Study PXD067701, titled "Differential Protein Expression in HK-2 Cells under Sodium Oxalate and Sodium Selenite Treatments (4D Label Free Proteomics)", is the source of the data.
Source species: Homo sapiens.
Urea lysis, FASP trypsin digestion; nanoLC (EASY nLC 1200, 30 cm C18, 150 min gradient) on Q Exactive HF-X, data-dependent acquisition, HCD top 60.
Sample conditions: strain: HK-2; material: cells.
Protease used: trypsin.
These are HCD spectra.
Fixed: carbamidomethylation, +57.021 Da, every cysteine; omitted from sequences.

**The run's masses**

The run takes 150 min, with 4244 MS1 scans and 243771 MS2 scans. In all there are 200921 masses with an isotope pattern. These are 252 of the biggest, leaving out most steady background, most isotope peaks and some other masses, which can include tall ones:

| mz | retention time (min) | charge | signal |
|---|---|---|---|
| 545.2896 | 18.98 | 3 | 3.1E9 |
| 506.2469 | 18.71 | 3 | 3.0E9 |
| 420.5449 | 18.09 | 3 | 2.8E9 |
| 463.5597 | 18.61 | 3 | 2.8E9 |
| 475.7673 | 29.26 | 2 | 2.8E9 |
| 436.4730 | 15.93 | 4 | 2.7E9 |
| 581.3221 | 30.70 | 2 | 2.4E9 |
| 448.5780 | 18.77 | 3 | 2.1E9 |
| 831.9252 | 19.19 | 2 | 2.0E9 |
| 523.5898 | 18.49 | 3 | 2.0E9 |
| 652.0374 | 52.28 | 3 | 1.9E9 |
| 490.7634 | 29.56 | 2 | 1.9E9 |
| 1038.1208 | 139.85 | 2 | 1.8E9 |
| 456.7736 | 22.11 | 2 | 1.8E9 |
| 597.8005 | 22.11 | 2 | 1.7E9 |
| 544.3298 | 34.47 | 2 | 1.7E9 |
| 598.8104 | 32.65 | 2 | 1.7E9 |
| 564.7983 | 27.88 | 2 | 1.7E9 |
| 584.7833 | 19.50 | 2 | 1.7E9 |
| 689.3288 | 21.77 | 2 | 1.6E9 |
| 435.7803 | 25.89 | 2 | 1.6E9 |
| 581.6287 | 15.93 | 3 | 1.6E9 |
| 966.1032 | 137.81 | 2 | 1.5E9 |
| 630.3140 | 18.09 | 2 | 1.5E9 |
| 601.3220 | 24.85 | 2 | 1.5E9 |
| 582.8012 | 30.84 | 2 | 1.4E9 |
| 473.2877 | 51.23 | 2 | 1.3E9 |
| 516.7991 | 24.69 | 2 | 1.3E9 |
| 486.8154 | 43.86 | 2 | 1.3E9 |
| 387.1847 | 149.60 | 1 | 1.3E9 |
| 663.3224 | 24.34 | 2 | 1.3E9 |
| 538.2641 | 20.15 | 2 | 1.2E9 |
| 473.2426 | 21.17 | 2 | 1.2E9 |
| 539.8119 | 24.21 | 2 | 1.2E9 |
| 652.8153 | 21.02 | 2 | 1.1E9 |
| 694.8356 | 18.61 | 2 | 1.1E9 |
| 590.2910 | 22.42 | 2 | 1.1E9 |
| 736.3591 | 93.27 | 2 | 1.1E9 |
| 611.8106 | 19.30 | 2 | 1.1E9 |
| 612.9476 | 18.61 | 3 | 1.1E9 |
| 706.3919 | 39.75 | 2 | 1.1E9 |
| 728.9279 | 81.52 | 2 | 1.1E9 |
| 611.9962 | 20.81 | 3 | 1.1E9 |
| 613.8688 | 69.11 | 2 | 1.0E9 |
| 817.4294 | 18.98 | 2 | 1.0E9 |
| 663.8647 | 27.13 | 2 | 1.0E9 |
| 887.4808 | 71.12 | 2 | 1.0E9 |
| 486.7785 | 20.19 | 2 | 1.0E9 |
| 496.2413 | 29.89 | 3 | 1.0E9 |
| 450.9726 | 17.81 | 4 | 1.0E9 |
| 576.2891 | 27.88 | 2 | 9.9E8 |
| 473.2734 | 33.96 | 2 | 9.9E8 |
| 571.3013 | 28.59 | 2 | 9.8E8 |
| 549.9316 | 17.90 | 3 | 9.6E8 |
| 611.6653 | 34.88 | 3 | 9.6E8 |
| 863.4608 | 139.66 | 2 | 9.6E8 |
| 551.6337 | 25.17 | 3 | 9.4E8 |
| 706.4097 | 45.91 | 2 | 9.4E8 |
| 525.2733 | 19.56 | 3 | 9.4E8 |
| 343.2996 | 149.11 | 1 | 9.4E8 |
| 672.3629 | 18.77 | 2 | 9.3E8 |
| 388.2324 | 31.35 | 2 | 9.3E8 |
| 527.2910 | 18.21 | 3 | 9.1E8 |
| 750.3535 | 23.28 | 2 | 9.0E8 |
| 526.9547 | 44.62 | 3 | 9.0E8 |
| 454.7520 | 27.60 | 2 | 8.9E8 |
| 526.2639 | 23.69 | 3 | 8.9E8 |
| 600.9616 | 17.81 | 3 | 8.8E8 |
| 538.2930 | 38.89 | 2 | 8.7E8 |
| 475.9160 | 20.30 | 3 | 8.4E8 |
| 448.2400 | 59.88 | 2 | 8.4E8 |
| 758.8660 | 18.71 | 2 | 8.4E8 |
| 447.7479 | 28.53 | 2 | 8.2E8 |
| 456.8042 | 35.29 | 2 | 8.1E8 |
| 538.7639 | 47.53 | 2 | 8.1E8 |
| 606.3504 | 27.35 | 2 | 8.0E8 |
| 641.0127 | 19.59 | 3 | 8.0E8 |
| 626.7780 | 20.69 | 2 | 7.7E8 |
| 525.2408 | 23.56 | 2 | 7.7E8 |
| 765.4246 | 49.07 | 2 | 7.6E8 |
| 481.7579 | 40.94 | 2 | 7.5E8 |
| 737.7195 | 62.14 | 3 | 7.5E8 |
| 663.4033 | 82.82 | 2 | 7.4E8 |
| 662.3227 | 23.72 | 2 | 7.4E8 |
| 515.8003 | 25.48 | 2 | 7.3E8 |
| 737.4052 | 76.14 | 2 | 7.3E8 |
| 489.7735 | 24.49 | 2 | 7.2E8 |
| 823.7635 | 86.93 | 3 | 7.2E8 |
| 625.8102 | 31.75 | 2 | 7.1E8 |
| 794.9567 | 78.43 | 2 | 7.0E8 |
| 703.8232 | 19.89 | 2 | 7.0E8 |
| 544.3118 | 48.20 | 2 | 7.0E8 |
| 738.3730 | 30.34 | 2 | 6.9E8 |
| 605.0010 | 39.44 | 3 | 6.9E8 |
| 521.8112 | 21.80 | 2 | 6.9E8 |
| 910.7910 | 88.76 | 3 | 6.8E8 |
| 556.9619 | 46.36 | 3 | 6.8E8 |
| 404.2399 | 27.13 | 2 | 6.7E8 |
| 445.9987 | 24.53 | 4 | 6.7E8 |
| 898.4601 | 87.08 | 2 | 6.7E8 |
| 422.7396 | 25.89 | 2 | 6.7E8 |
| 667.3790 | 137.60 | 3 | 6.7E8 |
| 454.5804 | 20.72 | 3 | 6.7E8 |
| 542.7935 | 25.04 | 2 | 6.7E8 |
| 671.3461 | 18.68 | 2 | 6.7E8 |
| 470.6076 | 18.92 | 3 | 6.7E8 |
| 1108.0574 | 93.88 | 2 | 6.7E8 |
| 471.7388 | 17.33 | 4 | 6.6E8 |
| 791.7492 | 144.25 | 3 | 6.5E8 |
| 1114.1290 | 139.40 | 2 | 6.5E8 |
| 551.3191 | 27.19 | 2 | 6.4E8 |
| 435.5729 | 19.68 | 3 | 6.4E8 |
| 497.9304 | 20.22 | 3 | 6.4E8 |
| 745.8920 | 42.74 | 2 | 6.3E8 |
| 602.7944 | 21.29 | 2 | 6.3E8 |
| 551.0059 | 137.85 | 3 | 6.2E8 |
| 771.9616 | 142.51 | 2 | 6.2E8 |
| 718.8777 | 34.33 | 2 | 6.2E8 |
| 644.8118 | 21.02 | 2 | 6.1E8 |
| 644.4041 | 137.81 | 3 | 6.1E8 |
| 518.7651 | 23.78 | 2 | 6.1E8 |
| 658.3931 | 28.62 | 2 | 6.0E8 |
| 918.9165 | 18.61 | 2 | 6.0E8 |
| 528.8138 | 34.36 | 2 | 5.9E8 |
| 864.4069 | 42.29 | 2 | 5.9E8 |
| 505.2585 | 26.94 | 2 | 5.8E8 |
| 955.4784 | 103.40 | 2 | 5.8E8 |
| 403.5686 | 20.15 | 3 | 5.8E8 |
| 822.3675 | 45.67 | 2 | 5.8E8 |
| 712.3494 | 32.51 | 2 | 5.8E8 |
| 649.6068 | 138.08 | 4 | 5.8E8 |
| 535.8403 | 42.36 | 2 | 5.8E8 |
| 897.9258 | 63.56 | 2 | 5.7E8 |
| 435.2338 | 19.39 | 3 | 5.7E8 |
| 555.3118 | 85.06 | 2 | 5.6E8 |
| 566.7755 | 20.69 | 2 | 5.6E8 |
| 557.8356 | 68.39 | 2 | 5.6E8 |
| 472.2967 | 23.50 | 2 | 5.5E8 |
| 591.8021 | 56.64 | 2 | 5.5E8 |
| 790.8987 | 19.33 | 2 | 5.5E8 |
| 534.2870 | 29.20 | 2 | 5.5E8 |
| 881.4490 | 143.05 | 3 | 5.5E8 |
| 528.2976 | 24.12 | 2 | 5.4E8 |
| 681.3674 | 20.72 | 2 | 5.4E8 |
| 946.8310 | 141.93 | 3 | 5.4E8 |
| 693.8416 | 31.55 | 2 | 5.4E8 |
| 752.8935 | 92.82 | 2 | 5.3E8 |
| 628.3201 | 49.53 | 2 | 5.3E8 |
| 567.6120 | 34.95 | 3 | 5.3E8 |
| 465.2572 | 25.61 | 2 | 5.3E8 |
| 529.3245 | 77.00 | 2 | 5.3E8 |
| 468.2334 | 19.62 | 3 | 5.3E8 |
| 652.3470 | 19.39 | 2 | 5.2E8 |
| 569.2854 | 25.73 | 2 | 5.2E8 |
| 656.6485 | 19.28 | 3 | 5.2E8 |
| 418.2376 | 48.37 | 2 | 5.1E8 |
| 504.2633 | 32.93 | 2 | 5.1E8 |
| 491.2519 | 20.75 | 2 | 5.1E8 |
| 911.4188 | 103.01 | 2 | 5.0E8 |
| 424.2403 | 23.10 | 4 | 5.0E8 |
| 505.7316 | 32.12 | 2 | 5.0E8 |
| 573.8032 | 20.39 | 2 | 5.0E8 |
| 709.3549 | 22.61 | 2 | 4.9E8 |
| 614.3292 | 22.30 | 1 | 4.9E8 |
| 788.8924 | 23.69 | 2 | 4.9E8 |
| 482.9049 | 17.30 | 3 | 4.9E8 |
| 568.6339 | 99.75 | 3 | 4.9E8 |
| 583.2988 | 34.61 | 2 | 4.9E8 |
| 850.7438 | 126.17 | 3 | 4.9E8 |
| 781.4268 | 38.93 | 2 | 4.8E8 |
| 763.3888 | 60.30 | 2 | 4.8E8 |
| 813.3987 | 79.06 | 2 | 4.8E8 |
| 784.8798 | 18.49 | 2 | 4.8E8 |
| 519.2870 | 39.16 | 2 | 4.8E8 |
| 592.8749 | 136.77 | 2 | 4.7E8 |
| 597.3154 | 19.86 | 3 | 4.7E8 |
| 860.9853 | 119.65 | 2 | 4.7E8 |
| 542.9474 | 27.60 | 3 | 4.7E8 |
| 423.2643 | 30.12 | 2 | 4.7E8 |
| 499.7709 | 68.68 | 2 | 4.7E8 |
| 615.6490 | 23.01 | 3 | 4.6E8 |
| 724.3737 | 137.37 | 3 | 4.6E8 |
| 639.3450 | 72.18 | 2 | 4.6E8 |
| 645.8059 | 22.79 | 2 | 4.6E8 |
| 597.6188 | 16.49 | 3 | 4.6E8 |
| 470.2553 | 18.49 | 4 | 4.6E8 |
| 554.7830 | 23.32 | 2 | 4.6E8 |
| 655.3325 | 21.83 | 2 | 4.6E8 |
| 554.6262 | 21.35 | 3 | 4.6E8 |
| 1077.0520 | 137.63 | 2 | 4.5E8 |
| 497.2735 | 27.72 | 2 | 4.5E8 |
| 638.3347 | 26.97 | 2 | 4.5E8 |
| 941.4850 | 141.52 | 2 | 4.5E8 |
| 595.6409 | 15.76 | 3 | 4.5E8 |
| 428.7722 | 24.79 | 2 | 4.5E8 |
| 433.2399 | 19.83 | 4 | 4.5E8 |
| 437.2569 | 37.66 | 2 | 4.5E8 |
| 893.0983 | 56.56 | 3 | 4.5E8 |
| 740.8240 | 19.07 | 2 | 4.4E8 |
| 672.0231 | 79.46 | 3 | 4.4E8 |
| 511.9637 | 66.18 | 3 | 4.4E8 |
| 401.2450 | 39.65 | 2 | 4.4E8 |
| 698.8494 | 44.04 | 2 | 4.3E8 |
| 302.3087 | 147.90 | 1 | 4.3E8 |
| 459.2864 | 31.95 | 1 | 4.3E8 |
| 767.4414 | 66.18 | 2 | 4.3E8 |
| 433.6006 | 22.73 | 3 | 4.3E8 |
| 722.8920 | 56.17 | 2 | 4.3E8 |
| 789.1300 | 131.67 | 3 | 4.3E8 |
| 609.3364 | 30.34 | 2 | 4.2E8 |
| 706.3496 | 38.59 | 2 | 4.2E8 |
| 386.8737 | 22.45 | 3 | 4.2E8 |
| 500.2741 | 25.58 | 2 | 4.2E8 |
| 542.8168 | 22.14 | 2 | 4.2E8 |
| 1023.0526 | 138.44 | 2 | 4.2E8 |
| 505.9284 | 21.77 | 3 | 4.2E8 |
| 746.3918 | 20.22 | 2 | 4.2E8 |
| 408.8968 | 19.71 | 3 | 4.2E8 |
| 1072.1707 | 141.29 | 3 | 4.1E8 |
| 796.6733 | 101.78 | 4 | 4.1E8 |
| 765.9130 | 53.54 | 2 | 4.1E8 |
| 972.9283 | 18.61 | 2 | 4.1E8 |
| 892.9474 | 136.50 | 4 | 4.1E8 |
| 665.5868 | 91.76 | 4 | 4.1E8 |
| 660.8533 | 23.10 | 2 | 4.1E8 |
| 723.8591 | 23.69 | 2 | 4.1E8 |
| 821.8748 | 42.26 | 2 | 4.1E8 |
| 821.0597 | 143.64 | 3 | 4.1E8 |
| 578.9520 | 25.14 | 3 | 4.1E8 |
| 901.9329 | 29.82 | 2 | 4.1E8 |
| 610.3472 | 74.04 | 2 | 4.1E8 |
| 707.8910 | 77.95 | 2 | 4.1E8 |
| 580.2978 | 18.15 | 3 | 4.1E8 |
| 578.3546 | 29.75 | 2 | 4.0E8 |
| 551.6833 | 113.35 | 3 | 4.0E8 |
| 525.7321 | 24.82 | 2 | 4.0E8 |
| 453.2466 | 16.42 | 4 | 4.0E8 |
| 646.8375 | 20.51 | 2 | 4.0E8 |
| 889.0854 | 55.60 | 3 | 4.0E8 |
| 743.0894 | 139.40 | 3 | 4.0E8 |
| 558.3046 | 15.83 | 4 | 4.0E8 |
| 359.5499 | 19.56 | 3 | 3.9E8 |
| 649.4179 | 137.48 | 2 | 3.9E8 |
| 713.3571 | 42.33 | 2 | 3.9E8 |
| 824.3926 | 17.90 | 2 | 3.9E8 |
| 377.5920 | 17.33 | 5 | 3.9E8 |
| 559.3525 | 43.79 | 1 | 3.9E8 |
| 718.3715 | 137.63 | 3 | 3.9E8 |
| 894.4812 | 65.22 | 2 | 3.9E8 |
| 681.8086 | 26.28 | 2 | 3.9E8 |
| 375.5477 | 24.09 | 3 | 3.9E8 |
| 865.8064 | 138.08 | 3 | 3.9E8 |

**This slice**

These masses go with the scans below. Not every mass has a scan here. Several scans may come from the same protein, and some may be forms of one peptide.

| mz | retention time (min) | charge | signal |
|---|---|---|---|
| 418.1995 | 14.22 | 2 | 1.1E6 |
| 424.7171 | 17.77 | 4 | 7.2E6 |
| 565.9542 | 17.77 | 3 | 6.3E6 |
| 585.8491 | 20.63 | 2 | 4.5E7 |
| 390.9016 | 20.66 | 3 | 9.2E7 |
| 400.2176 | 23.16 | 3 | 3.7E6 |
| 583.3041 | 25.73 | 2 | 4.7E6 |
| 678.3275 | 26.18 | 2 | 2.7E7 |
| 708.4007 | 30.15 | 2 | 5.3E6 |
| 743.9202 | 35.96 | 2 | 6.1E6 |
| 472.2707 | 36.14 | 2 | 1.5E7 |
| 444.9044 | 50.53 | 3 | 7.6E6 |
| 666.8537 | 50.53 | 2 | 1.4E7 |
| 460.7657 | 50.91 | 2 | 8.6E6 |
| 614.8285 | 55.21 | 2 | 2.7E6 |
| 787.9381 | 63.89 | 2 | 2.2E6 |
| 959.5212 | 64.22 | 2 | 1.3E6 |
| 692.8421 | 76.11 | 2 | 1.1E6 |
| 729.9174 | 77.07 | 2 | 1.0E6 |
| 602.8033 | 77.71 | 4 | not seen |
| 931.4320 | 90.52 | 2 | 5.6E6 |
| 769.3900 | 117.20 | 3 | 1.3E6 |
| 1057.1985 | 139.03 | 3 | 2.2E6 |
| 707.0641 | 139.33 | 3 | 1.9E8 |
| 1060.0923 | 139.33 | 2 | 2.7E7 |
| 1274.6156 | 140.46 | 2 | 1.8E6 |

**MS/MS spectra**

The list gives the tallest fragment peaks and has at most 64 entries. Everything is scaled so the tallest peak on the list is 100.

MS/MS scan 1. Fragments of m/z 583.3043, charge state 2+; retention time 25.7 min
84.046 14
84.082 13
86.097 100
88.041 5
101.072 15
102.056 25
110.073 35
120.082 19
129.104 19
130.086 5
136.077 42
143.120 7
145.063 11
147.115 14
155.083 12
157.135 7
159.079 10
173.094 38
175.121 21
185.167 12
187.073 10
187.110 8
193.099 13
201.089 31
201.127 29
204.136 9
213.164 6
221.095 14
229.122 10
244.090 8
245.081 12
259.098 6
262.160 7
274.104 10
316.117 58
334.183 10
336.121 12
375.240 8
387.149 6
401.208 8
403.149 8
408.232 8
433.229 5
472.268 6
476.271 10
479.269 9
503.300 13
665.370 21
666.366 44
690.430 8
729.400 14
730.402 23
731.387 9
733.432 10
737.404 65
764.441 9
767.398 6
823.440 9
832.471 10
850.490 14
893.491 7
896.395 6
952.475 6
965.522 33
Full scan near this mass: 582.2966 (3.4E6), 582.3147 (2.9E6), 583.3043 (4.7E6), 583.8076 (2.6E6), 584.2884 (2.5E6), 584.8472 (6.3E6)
Matches:
#1 AEDIAYQLSR - almost certain, 99%
Fragment annotation: imm. L/I at 86.097, y(6) at 737.404, b(3) at 316.117, y(5) at 666.366, imm. Y at 136.077, a(2) at 173.094, y(8) at 965.522, b(2) at 201.089, internal LS at 201.127, imm. E at 102.056, y(1) at 175.121, imm. Q at 101.072, y(7) at 850.490, imm. E-H2O at 84.046, y(4) at 503.300, internal ED at 245.081, internal DI at 229.122, y(7)-H2O at 832.471, y(3) at 375.240, imm. D at 88.041

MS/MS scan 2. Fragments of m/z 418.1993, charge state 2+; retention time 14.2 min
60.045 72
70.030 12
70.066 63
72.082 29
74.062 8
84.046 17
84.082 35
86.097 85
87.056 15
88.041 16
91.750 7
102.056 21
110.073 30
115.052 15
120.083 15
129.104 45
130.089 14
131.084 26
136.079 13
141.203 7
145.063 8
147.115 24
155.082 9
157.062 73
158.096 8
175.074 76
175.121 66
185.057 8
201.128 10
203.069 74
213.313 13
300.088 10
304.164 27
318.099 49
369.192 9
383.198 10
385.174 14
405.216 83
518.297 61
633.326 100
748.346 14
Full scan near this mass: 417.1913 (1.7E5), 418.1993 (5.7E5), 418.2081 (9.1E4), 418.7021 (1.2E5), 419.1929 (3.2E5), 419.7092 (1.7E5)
Matches:
#1 SDDLTER - almost certain, 99%
Fragment annotation: y(5) at 633.326, imm. L/I at 86.097, y(3) at 405.216, a(2) at 175.074, b(2) at 203.069, a(1) at 60.045, y(1) at 175.121, y(4) at 518.297, b(3) at 318.099, y(2) at 304.164, imm. E at 102.056, imm. E-H2O at 84.046, imm. D at 88.041, y(6) at 748.346, b(3)-H2O at 300.088, y(1)-NH3 at 158.096, b(2)-H2O at 185.057, imm. T at 74.062

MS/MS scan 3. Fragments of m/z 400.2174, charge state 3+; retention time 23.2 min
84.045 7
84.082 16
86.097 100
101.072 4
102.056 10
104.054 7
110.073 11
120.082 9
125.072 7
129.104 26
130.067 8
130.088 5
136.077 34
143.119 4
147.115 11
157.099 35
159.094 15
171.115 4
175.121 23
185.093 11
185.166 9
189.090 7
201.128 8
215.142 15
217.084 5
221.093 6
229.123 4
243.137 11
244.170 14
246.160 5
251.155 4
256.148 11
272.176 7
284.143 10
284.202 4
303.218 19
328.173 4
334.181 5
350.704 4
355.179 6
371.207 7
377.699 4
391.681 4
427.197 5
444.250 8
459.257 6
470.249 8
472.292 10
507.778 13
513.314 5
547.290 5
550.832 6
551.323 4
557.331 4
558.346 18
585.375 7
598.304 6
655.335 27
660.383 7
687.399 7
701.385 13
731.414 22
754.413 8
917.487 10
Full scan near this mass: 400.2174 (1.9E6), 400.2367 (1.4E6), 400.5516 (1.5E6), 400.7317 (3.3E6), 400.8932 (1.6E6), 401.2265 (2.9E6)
Matches:
#1 SPPWALEDKR - almost certain, 99%
Fragment annotation: imm. L/I at 86.097, a(2) at 157.099, y(1) at 175.121, y(6) at 731.414, y(2) at 303.218, imm. K-NH3 at 84.082, imm. W at 159.094, y(8)^2+ at 507.778, b(2) at 185.093, imm. E at 102.056, y(7) at 917.487, y(9)^3+ at 371.207, imm. E-H2O at 84.045, internal PWA at 355.179, y(4) at 547.290

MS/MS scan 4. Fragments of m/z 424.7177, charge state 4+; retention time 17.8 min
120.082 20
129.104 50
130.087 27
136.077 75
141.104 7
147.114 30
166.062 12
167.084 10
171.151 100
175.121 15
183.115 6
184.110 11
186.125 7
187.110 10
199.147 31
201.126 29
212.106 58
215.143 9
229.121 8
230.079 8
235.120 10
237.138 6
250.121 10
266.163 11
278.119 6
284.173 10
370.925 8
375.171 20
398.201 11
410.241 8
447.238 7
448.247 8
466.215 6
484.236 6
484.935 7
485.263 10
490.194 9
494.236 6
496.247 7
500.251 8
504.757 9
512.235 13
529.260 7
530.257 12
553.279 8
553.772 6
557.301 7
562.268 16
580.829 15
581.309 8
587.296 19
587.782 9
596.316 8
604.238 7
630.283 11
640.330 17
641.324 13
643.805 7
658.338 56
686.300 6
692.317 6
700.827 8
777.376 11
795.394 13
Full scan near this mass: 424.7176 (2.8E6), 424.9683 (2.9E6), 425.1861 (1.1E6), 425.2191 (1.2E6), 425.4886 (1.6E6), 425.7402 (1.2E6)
Matches:
#1 VVPNYDNVHPNYHK - almost certain, 99%
Fragment annotation: a(2) at 171.151, imm. Y at 136.077, internal PN at 212.106, y(5) at 658.338, y(1)-H2O at 129.104, b(2) at 199.147, y(1) at 147.114, y(1)-NH3 at 130.087, internal PNY at 375.171, y(9)^2+ at 562.268, y(6) at 795.394, y(6)^2+ at 398.201, y(2)-H2O at 266.163, internal PN-CO at 184.110, internal HP at 235.120, y(2) at 284.173, internal PNYD at 490.194, y(8)^2+ at 504.757, b(4) at 410.241, y(11)^2+ at 700.827, internal DN at 230.079, y(10)^2+ at 643.805, y(8)-NH3^2+ at 496.247, internal PNYDN at 604.238, y(3) at 447.238, y(11)-NH3^2+ at 692.317, internal VH at 237.138

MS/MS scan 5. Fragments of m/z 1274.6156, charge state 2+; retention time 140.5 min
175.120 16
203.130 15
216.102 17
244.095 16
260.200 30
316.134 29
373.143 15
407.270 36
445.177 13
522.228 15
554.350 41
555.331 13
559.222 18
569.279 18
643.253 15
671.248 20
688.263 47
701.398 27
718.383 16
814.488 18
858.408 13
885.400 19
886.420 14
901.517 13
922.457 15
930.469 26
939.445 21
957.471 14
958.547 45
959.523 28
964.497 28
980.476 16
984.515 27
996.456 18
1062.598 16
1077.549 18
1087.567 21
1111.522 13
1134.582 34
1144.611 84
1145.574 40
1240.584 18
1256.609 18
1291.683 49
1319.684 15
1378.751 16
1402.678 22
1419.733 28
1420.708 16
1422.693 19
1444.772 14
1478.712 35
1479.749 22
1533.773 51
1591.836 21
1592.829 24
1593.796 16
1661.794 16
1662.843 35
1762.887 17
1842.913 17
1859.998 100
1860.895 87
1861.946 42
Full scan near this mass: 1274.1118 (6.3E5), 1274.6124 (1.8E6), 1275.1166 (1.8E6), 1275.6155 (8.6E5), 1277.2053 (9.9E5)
Matches:
#1 WEENEPTQNQFGEGSLFFFLK via the M+1 peak - almost certain, 99%
Fragment annotation: y(10) at 1144.611, y(13) at 1533.773, y(11) at 1291.683, b(5) at 688.263, y(8) at 958.547, y(3) at 407.270, y(2) at 260.200, b(2) at 316.134, y(12) at 1419.733, y(5) at 701.398, y(16)^2+ at 930.469, y(12)-NH3 at 1402.678, y(9) at 1087.567, b(5)-NH3 at 671.248, y(6) at 814.488, b(4) at 559.222, y(16)-NH3 at 1842.913, y(15) at 1762.887, internal GEG at 244.095, y(7) at 901.517, b(3) at 445.177

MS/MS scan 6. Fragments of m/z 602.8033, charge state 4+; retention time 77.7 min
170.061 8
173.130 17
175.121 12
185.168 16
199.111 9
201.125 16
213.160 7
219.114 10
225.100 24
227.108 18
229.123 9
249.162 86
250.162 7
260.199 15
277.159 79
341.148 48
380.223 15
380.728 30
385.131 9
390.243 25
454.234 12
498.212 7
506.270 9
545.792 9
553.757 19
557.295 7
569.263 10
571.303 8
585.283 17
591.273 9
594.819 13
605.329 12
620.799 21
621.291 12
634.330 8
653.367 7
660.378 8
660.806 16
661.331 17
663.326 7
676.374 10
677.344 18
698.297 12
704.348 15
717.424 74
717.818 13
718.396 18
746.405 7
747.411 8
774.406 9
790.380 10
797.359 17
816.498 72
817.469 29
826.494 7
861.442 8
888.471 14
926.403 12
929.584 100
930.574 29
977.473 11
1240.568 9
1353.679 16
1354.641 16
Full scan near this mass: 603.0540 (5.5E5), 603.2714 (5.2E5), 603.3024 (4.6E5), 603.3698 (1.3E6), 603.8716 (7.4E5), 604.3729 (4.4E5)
Matches:
#1 AGGMHHICIEVDNINAAVMDLK - highly likely, 90%
Fragment annotation: b(10)^2+ at 553.757, b(12)^2+ at 660.806, b(7) at 704.348, y(2) at 260.199, b(13)^2+ at 717.818, y(5) at 605.329, y(6) at 676.374, y(4) at 506.270, y(7) at 747.411, y(8) at 861.442

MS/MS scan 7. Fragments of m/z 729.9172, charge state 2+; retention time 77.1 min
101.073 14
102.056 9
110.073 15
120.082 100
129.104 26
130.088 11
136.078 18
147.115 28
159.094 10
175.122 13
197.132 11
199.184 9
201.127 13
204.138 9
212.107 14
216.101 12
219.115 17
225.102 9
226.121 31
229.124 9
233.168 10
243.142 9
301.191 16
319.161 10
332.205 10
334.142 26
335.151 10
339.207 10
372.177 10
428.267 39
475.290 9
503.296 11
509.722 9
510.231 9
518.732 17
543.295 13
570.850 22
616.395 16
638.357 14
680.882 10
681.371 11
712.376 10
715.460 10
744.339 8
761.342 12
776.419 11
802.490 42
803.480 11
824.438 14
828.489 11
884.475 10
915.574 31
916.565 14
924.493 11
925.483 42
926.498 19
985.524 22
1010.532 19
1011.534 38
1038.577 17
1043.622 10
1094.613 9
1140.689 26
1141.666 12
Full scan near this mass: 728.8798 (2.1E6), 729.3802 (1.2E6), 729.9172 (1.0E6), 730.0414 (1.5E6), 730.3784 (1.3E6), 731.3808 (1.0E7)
Matches:
#1 FGNPQLSVIALGSR - almost certain, 99%
Fragment annotation: imm. F at 120.082, y(8) at 802.490, y(9) at 915.574, y(11) at 1140.689, y(11)^2+ at 570.850, b(10)-NH3 at 1010.532, y(6) at 616.395, imm. Q at 101.073, y(1) at 175.122, y(5) at 503.296, y(10) at 1043.622, y(7) at 715.460, internal PQL at 339.207

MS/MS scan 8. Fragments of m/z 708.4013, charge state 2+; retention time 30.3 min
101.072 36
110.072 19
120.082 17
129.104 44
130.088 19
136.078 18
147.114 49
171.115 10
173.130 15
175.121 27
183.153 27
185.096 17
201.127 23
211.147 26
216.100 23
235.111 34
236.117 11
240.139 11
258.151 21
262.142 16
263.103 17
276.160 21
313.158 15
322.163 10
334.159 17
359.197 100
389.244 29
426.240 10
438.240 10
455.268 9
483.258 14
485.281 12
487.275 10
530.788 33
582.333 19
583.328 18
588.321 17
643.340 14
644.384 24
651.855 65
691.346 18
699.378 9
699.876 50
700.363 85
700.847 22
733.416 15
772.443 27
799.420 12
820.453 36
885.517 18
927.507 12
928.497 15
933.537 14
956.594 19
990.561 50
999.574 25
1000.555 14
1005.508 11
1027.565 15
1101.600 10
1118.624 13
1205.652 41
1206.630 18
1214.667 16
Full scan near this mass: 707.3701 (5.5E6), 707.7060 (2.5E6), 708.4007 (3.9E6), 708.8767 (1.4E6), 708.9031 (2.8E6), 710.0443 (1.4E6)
Matches:
#1 LPSQGLSSSAVLEK - almost certain, 99%
Fragment annotation: y(13)^2+ at 651.855, p-NH3^2+ at 699.876, y(10) at 990.561, y(1) at 147.114, y(1)-H2O at 129.104, y(12) at 1205.652, y(8) at 820.453, imm. Q at 101.072, y(3) at 389.244, a(2) at 183.153, b(2) at 211.147, y(2)-H2O at 258.151, y(2) at 276.160, y(1)-NH3 at 130.088, b(10) at 928.497, b(11) at 1027.565, y(7) at 733.416, y(13)-NH3^2+ at 643.340, y(9) at 933.537, b(5) at 483.258, y(11) at 1118.624, b(4) at 426.240, y(11)-NH3 at 1101.600, y(10)-NH3^2+ at 487.275, a(5) at 455.268

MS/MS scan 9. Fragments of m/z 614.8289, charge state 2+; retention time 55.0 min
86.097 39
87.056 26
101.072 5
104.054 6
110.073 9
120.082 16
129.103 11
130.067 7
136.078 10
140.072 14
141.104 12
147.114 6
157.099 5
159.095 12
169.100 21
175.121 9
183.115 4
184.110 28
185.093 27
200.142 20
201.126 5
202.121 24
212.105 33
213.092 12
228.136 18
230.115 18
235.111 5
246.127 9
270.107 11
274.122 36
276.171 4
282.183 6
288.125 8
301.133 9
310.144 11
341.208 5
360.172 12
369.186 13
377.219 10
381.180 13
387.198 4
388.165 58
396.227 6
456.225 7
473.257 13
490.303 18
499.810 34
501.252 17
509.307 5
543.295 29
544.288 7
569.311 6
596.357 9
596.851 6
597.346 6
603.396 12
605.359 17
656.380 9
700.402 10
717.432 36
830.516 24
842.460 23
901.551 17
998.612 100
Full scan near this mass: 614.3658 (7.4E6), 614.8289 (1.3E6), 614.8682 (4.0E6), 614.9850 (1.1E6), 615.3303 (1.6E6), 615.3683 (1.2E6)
Matches:
#1 DATVWIPSPSR - highly likely, 85%
#2 something else - less likely, 15%
Fragment annotation: imm. L/I at 86.097, y(5) at 543.295, y(7) at 842.460, b(4)-H2O at 369.186, imm. W at 159.095, b(3)-H2O at 270.107, y(6) at 656.380, y(1) at 175.121, b(3) at 288.125, b(4) at 387.198

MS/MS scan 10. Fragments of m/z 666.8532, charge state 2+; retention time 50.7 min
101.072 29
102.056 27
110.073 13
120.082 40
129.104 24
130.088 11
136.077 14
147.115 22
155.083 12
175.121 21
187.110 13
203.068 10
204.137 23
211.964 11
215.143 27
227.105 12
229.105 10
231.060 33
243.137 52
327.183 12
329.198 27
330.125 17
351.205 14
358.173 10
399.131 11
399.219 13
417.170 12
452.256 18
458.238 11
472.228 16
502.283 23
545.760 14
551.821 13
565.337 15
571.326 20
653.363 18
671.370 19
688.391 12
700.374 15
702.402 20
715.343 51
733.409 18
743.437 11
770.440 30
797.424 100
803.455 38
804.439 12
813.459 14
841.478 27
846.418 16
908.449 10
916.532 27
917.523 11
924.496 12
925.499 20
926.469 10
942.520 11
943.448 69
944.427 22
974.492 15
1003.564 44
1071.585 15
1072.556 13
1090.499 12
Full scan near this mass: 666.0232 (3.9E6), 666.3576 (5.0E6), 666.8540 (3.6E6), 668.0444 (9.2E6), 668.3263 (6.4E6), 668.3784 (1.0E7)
Matches:
#1 DDVSLTHLTFGK - almost certain, 99%
Fragment annotation: y(9) at 1003.564, imm. F at 120.082, y(7) at 803.455, b(2) at 231.060, y(8) at 916.532, y(1)-H2O at 129.104, y(9)^2+ at 502.283, y(2) at 204.137, y(1) at 147.115, y(6) at 702.402, y(4) at 452.256, b(3) at 330.125, y(5) at 565.337, y(3) at 351.205, y(2)-NH3 at 187.110, imm. H at 110.073, y(10)^2+ at 551.821, b(4) at 417.170, y(1)-NH3 at 130.088, a(2) at 203.068

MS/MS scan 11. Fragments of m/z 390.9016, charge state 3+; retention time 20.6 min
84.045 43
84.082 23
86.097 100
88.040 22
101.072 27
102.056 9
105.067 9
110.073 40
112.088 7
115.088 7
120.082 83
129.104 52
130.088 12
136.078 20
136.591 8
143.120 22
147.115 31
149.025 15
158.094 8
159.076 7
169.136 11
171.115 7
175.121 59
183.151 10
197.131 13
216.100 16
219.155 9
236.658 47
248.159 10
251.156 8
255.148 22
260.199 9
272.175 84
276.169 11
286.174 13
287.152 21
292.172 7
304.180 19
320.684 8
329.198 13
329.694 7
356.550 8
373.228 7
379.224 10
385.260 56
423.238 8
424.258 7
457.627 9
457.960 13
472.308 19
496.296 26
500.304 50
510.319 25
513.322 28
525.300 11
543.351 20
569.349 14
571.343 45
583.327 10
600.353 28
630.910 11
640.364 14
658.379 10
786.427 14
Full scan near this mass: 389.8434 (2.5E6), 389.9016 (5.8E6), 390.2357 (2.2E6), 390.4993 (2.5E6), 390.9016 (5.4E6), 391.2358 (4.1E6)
Matches:
#1 FRPVASQLPR - almost certain, 99%
Fragment annotation: imm. L/I at 86.097, y(2) at 272.175, imm. F at 120.082, y(1) at 175.121, y(3) at 385.260, b(4) at 500.304, b(5) at 571.343, imm. Q-NH3 at 84.045, y(4) at 513.322, y(5) at 600.353, imm. Q at 101.072, y(4)-NH3 at 496.296, internal VA-CO at 143.120, y(2)-NH3 at 255.148, b(2)-NH3 at 287.152, b(2) at 304.180, a(4) at 472.308, internal SQ at 216.100, b(7) at 786.427, b(6)-H2O at 640.364, internal PV at 197.131, b(5)^2+ at 286.174, internal PV-CO at 169.136, y(5)-NH3 at 583.327, b(6) at 658.379, y(1)-NH3 at 158.094, b(6)-H2O^2+ at 320.684, y(2)^2+ at 136.591, imm. R-NH3 at 112.088, internal VA at 171.115, b(6)^2+ at 329.694, internal AS at 159.076

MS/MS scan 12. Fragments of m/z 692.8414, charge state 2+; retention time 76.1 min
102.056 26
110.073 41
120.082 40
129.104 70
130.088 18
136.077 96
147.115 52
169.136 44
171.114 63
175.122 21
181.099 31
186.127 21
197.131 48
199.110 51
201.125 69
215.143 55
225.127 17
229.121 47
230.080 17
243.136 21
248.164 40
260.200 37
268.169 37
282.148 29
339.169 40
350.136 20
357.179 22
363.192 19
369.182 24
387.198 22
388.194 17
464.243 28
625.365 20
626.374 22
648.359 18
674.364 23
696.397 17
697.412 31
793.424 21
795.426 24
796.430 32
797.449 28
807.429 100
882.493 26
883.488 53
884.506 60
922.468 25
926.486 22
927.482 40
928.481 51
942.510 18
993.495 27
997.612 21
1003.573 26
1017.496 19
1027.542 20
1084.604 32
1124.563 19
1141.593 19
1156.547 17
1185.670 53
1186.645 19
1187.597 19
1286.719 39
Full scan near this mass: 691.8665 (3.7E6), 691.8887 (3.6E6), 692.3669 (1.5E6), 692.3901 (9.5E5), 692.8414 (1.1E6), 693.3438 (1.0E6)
Matches:
#1 DIYADPAAYVMR - more likely than not, 70%
#2 something else - less likely, 30%
Fragment annotation: y(7) at 807.429, imm. Y at 136.077, a(2) at 201.125, b(2) at 229.121, y(9) at 993.495, y(1) at 175.122

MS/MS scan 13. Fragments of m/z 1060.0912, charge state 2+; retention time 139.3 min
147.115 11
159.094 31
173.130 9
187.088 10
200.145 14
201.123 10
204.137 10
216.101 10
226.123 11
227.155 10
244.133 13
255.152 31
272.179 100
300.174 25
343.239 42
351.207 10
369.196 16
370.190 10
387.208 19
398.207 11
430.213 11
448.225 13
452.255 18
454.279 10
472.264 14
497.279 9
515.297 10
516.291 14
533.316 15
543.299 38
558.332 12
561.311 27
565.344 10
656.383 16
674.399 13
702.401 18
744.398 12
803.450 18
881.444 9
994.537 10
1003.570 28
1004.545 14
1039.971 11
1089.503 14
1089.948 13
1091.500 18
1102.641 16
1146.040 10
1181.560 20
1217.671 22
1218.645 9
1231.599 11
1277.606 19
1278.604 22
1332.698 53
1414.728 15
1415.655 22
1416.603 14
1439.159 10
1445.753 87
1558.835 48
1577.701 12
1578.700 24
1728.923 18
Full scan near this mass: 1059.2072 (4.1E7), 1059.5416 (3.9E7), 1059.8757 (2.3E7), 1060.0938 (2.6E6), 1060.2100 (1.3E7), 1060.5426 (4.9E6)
Compared with scan 10, the neutral mass is about 786.48 Da heavier. Recurring here: that scan's y(1), y(2), y(3), y(4), y(5), y(6), y(7) and y(9).
Matches:
#1 AATFGLILDDVSLTHLTFGK - almost certain, 99%
Fragment annotation: y(12) at 1332.698, b(6)-H2O at 543.299, y(9) at 1003.570, b(6) at 561.311, y(11) at 1217.671, y(4) at 452.255, y(6) at 702.401, y(7) at 803.450, y(10) at 1102.641, b(7)-H2O at 656.383, a(6) at 533.316, b(5) at 448.225, b(3) at 244.133, b(7) at 674.399, b(3)-H2O at 226.123, b(5)-H2O at 430.213, y(1) at 147.115, y(3) at 351.207, y(5) at 565.344, y(2) at 204.137
Probable co-eluting peptide: WISLNTVALVTDNAVYHWSMEGESQPVK (3+), giving b(2) at 300.174, y(3) at 343.239, b(3) at 387.208, y(5) at 558.332, y(7) at 744.398, y(11) at 1277.606

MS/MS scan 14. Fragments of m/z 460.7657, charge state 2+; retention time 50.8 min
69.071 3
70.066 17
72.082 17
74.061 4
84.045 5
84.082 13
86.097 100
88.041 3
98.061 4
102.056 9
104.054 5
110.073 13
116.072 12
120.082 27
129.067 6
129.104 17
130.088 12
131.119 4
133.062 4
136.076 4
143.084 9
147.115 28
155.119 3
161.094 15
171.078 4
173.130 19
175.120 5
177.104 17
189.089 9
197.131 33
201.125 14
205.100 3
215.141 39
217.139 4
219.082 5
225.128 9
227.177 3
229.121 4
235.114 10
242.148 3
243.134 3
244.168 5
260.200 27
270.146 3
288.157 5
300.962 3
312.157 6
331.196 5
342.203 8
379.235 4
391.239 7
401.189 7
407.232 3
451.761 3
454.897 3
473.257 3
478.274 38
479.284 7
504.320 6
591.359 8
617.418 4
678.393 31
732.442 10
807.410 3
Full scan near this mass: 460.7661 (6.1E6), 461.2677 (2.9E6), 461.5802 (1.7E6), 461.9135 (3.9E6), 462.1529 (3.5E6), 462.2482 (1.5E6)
Matches:
#1 STDLLMLK - almost certain, 99%
Fragment annotation: imm. L/I at 86.097, y(1) at 147.115, y(2) at 260.200, y(1)-H2O at 129.104, a(2) at 161.094, imm. K-NH3 at 84.082, y(1)-NH3 at 130.088, y(6) at 732.442, b(2) at 189.089, y(3) at 391.239, imm. M at 104.054, b(2)-H2O at 171.078, imm. T at 74.061, y(5) at 617.418, imm. D at 88.041, p-H2O^2+ at 451.761

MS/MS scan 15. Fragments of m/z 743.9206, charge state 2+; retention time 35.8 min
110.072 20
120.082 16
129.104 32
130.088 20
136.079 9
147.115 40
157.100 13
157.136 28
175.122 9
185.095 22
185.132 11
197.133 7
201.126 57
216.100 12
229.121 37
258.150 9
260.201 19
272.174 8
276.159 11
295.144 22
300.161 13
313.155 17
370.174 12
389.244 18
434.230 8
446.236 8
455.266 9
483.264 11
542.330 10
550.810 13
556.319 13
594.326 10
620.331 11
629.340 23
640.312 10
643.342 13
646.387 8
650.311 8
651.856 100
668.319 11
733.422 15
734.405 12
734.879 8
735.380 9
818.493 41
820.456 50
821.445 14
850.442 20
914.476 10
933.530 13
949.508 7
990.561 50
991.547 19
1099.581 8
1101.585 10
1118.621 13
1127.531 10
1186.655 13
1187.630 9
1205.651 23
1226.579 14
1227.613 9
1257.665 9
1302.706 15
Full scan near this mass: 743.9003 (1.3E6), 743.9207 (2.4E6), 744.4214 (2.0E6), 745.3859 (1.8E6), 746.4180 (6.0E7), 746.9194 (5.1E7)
Compared with scan 8, the neutral mass is about 71.04 Da heavier. The peaks in common include scan 8's y(3), y(7), y(8), y(9), y(10), y(11), y(12) and y(13)^2+.
Matches:
#1 ALPSQGLSSSAVLEK - almost certain, 99%
Fragment annotation: y(13)^2+ at 651.856, internal LS at 201.126, y(10) at 990.561, y(8) at 820.456, y(1) at 147.115, y(1)-H2O at 129.104, a(2) at 157.136, y(12) at 1205.651, internal PS at 185.095, internal PSQ-H2O at 295.144, y(1)-NH3 at 130.088, y(3) at 389.244, internal PSQ at 313.155, y(13) at 1302.706, y(7) at 733.422, internal PS-CO at 157.100, y(13)-NH3^2+ at 643.342, y(11)-H2O^2+ at 550.810, y(11) at 1118.621, y(9) at 933.530, internal SQ at 216.100, internal PSQG at 370.174, b(2) at 185.132, y(2) at 276.159, internal PSQGL at 483.264, y(11)-NH3 at 1101.585, y(12)-H2O^2+ at 594.326, y(5)-NH3 at 542.330, y(12)-H2O at 1187.630, y(2)-H2O at 258.150, y(6) at 646.387

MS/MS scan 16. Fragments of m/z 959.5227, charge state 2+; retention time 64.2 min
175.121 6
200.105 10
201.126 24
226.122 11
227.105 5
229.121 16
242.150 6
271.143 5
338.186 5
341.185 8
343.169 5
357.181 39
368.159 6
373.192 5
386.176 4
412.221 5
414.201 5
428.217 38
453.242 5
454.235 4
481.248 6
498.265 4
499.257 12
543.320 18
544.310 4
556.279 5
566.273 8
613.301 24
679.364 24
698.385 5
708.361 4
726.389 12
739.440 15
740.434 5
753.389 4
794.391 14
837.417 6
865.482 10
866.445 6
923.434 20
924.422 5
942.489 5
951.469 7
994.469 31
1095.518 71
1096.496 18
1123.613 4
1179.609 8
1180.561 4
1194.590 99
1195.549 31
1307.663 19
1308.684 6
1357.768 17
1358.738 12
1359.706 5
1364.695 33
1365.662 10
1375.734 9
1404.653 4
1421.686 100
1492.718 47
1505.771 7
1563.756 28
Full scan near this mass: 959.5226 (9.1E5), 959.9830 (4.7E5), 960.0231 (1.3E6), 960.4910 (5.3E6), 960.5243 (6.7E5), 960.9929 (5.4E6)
Matches:
#1 STPQFPHGVIDPVPEVAK - less likely, 35%
#2 something else - more likely than not, 65%
Fragment annotation: y(2)-NH3 at 201.126, y(13)^2+ at 679.364, y(5) at 543.320, y(13) at 1357.768, y(7) at 739.440, y(16)^2+ at 865.482, b(13) at 1375.734, b(11) at 1179.609, b(9) at 951.469, b(4) at 414.201

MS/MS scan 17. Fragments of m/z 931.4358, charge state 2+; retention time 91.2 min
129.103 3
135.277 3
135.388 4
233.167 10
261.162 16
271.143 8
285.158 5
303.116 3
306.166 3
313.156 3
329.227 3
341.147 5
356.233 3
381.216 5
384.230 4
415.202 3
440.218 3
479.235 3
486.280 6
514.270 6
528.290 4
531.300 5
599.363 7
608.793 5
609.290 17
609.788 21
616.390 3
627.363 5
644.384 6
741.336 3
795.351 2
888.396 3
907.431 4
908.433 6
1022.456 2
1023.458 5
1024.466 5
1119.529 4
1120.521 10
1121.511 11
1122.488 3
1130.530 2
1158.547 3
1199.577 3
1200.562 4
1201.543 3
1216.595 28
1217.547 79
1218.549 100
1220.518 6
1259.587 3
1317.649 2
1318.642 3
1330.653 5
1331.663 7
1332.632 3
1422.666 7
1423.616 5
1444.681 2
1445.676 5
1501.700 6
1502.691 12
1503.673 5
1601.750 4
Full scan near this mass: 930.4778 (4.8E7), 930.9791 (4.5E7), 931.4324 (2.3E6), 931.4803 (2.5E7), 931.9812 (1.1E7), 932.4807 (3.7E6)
Matches:
#1 DPQVYEELFSYSCPK - about even, 40%
#2 something else - about even, 60%
Fragment annotation: b(9) at 1121.511, b(3) at 341.147, y(12)-H2O at 1503.673, b(4) at 440.218, a(3) at 313.156, y(6) at 741.336, y(10) at 1259.587, y(7) at 888.396, y(1)-H2O at 129.103, y(9) at 1130.530

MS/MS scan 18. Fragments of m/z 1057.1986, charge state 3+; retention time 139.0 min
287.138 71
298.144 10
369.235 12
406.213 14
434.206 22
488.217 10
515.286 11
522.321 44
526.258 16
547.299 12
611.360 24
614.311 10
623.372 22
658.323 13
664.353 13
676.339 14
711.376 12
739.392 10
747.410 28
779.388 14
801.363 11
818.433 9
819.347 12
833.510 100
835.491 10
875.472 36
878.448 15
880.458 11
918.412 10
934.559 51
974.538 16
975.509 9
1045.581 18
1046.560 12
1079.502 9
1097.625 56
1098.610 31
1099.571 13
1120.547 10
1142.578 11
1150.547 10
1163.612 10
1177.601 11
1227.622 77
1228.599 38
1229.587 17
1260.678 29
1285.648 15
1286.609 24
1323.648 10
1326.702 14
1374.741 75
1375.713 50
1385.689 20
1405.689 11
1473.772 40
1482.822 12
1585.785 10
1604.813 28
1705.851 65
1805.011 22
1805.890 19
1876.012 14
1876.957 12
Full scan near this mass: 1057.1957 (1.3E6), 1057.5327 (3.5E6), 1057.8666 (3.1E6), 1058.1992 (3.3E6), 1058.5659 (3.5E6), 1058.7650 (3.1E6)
Matches:
#1 SQAFLEMASEEAAVTMVNYYTPITPHLR - almost certain, 99%
Fragment annotation: y(7) at 833.510, y(11) at 1374.741, b(3) at 287.138, y(9) at 1097.625, y(8) at 934.559, y(4) at 522.321, y(12) at 1473.772, y(10) at 1260.678, y(13) at 1604.813, y(5) at 623.372, b(4) at 434.206, a(4) at 406.213, y(16) at 1876.012, b(6) at 676.339, b(6)-H2O at 658.323, b(5) at 547.299

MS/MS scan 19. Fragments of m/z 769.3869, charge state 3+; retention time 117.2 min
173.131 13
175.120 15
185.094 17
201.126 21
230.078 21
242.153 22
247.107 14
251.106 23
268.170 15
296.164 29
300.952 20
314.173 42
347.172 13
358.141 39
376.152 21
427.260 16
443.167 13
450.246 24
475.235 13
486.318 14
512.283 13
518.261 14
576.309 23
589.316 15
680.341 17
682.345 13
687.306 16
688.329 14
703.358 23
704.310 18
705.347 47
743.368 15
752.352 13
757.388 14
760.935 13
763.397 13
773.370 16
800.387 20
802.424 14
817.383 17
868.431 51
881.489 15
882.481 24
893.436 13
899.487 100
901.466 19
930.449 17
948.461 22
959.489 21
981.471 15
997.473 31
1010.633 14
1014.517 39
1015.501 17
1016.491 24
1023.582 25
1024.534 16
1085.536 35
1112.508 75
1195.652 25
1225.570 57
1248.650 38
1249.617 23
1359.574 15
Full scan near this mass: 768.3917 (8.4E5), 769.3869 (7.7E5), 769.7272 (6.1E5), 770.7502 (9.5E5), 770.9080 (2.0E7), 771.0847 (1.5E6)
Matches:
#1 N[Deamidated]NQFQALLQYADPVNAHYAK - about even, 60%
#2 NN[Deamidated]QFQALLQYADPVNAHYAK - about even, 40%
Fragment annotation (top candidate): y(8) at 899.487, b(3) at 358.141, y(9) at 1014.517, y(10) at 1085.536, y(9)-NH3 at 997.473, y(8)^2+ at 450.246, y(6) at 703.358, y(2)-NH3 at 201.126, b(2) at 230.078, y(16)^2+ at 901.466, b(6) at 704.310, b(7) at 817.383, y(5) at 589.316, y(7) at 802.424, p-H2O^3+ at 763.397, internal QFQA at 475.235, internal FQA at 347.172

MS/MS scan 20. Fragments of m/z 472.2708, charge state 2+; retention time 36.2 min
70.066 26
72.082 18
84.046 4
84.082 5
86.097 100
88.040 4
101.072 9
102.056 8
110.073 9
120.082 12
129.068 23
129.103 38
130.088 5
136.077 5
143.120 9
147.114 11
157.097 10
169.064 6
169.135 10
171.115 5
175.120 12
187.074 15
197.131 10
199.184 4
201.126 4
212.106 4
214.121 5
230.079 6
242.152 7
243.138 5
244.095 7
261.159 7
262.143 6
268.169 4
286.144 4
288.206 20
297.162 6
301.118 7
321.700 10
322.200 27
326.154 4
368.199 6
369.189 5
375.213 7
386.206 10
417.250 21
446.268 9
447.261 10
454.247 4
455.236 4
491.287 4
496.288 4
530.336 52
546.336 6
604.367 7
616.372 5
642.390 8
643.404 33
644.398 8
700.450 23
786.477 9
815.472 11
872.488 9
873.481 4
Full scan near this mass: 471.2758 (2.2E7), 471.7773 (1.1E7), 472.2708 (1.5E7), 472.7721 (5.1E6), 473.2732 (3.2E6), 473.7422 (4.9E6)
Matches:
#1 AGDGLIELR - almost certain, 99%
Fragment annotation: imm. L/I at 86.097, y(4) at 530.336, y(6) at 700.450, b(2) at 129.068, y(3) at 417.250, y(2) at 288.206, y(1) at 175.120, y(7) at 815.472, y(8) at 872.488, a(2) at 101.072, internal GL-CO at 143.120, imm. E at 102.056, b(4) at 301.118, b(3) at 244.095, internal GDG at 230.079, internal GL at 171.115, internal IE at 243.138, imm. E-H2O at 84.046, internal DGL at 286.144, imm. D at 88.040

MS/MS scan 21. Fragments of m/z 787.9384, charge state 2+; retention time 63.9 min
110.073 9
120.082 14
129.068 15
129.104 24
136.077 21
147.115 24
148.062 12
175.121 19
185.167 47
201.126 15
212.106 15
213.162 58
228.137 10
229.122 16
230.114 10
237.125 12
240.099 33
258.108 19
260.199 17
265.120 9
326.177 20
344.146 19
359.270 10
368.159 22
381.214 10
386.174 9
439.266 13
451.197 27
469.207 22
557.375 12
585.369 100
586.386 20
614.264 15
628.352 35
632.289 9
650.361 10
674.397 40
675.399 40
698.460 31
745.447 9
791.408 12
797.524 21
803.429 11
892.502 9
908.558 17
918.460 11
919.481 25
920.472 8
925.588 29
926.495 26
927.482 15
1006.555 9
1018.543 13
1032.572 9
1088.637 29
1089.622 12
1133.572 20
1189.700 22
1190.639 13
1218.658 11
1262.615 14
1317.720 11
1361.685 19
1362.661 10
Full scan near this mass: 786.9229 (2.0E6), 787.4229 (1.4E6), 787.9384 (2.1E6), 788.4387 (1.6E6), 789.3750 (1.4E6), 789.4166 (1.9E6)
Matches:
#1 EQQTYQVIPEVIK - almost certain, 99%
Fragment annotation: y(5) at 585.369, b(2)-H2O at 240.099, y(6) at 698.460, y(9) at 1088.637, y(8) at 925.588, y(1) at 147.115, y(1)-H2O at 129.104, b(3)-H2O at 368.159, b(4)-H2O at 469.207, y(10) at 1189.700, y(7) at 797.524, imm. Y at 136.077, internal PEV at 326.177, b(2) at 258.108, y(8)-NH3 at 908.558, y(2) at 260.199, a(2) at 230.114, y(3) at 359.270, y(11)-H2O^2+ at 650.361, b(3) at 386.174

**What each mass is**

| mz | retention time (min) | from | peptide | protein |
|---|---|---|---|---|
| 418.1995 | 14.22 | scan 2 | SDDLTER | PHB1 |
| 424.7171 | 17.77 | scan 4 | VVPNYDNVHPNYHK | EIF3L |
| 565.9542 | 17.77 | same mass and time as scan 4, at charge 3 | VVPNYDNVHPNYHK | EIF3L |
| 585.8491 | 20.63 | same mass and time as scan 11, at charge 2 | FRPVASQLPR | PHB1 |
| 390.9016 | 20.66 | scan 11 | FRPVASQLPR | PHB1 |
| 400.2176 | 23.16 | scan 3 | SPPWALEDKR | PLEKHA6 |
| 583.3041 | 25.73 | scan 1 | AEDIAYQLSR | PHB1 |
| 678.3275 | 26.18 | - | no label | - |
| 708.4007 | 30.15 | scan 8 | LPSQGLSSSAVLEK | SGPL1 |
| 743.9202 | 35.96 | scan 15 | ALPSQGLSSSAVLEK | SGPL1 |
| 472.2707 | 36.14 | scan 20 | AGDGLIELR | PHB1 |
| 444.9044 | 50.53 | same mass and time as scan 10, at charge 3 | DDVSLTHLTFGK | PHB1 |
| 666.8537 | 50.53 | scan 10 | DDVSLTHLTFGK | PHB1 |
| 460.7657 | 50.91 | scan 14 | STDLLMLK | SGPL1 |
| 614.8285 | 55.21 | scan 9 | DATVWIPSPSR | PLEKHA6 |
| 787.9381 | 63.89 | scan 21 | EQQTYQVIPEVIK | EIF3L |
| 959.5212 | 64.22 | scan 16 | STPQFPHGVIDPVPEVAK (only a guess) | SGPL1, if the peptide is right |
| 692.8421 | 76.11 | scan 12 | DIYADPAAYVMR (uncertain) | PLEKHA6, if the peptide is right |
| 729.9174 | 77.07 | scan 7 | FGNPQLSVIALGSR | SGPL1 |
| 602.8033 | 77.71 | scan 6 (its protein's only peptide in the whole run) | AGGMHHICIEVDNINAAVMDLK | MCEE (rests on one peptide) |
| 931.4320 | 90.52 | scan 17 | DPQVYEELFSYSCPK (only a guess) | EIF3L, if the peptide is right |
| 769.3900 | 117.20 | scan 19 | N[Deamidated]NQFQALLQYADPVNAHYAK (site uncertain) | PTBP3 |
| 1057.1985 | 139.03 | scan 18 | SQAFLEMASEEAAVTMVNYYTPITPHLR | PTBP3 |
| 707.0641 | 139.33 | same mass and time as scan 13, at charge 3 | AATFGLILDDVSLTHLTFGK | PHB1 |
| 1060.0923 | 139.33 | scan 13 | AATFGLILDDVSLTHLTFGK | PHB1 |
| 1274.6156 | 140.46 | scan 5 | WEENEPTQNQFGEGSLFFFLK via the M+1 peak | ARMCX3 |

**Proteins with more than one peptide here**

- Scans 1, 2, 10, 11, 13 and 20: 6 peptides of Prohibitin 1 (PHB1, P35232). These scans cover residues 96-105, 151-177, 231-239 and 244-253 of its 272 residues.
- Scans 3 and 9: 2 peptides of Pleckstrin homology domain-containing family A member 6 (PLEKHA6, Q9Y2H5). These scans cover residues 384-393 and 419-429 of its 1048 residues. Scan 12 may belong here too.
- Scans 4 and 21: 2 peptides of Eukaryotic translation initiation factor 3 subunit L (EIF3L, Q9Y262). These scans cover residues 41-53 and 424-437 of its 564 residues. Scan 17 may belong here too.
- Scans 7, 8, 14 and 15: 4 peptides of Sphingosine-1-phosphate lyase 1 (SGPL1, O95470). These scans cover residues 3-10, 115-129 and 443-456 of its 568 residues. Scan 16 may belong here too.
- Scans 18 and 19: 2 peptides of Polypyrimidine tract-binding protein 3 (PTBP3, O95758). These scans cover residues 95-122 and 217-236 of its 552 residues.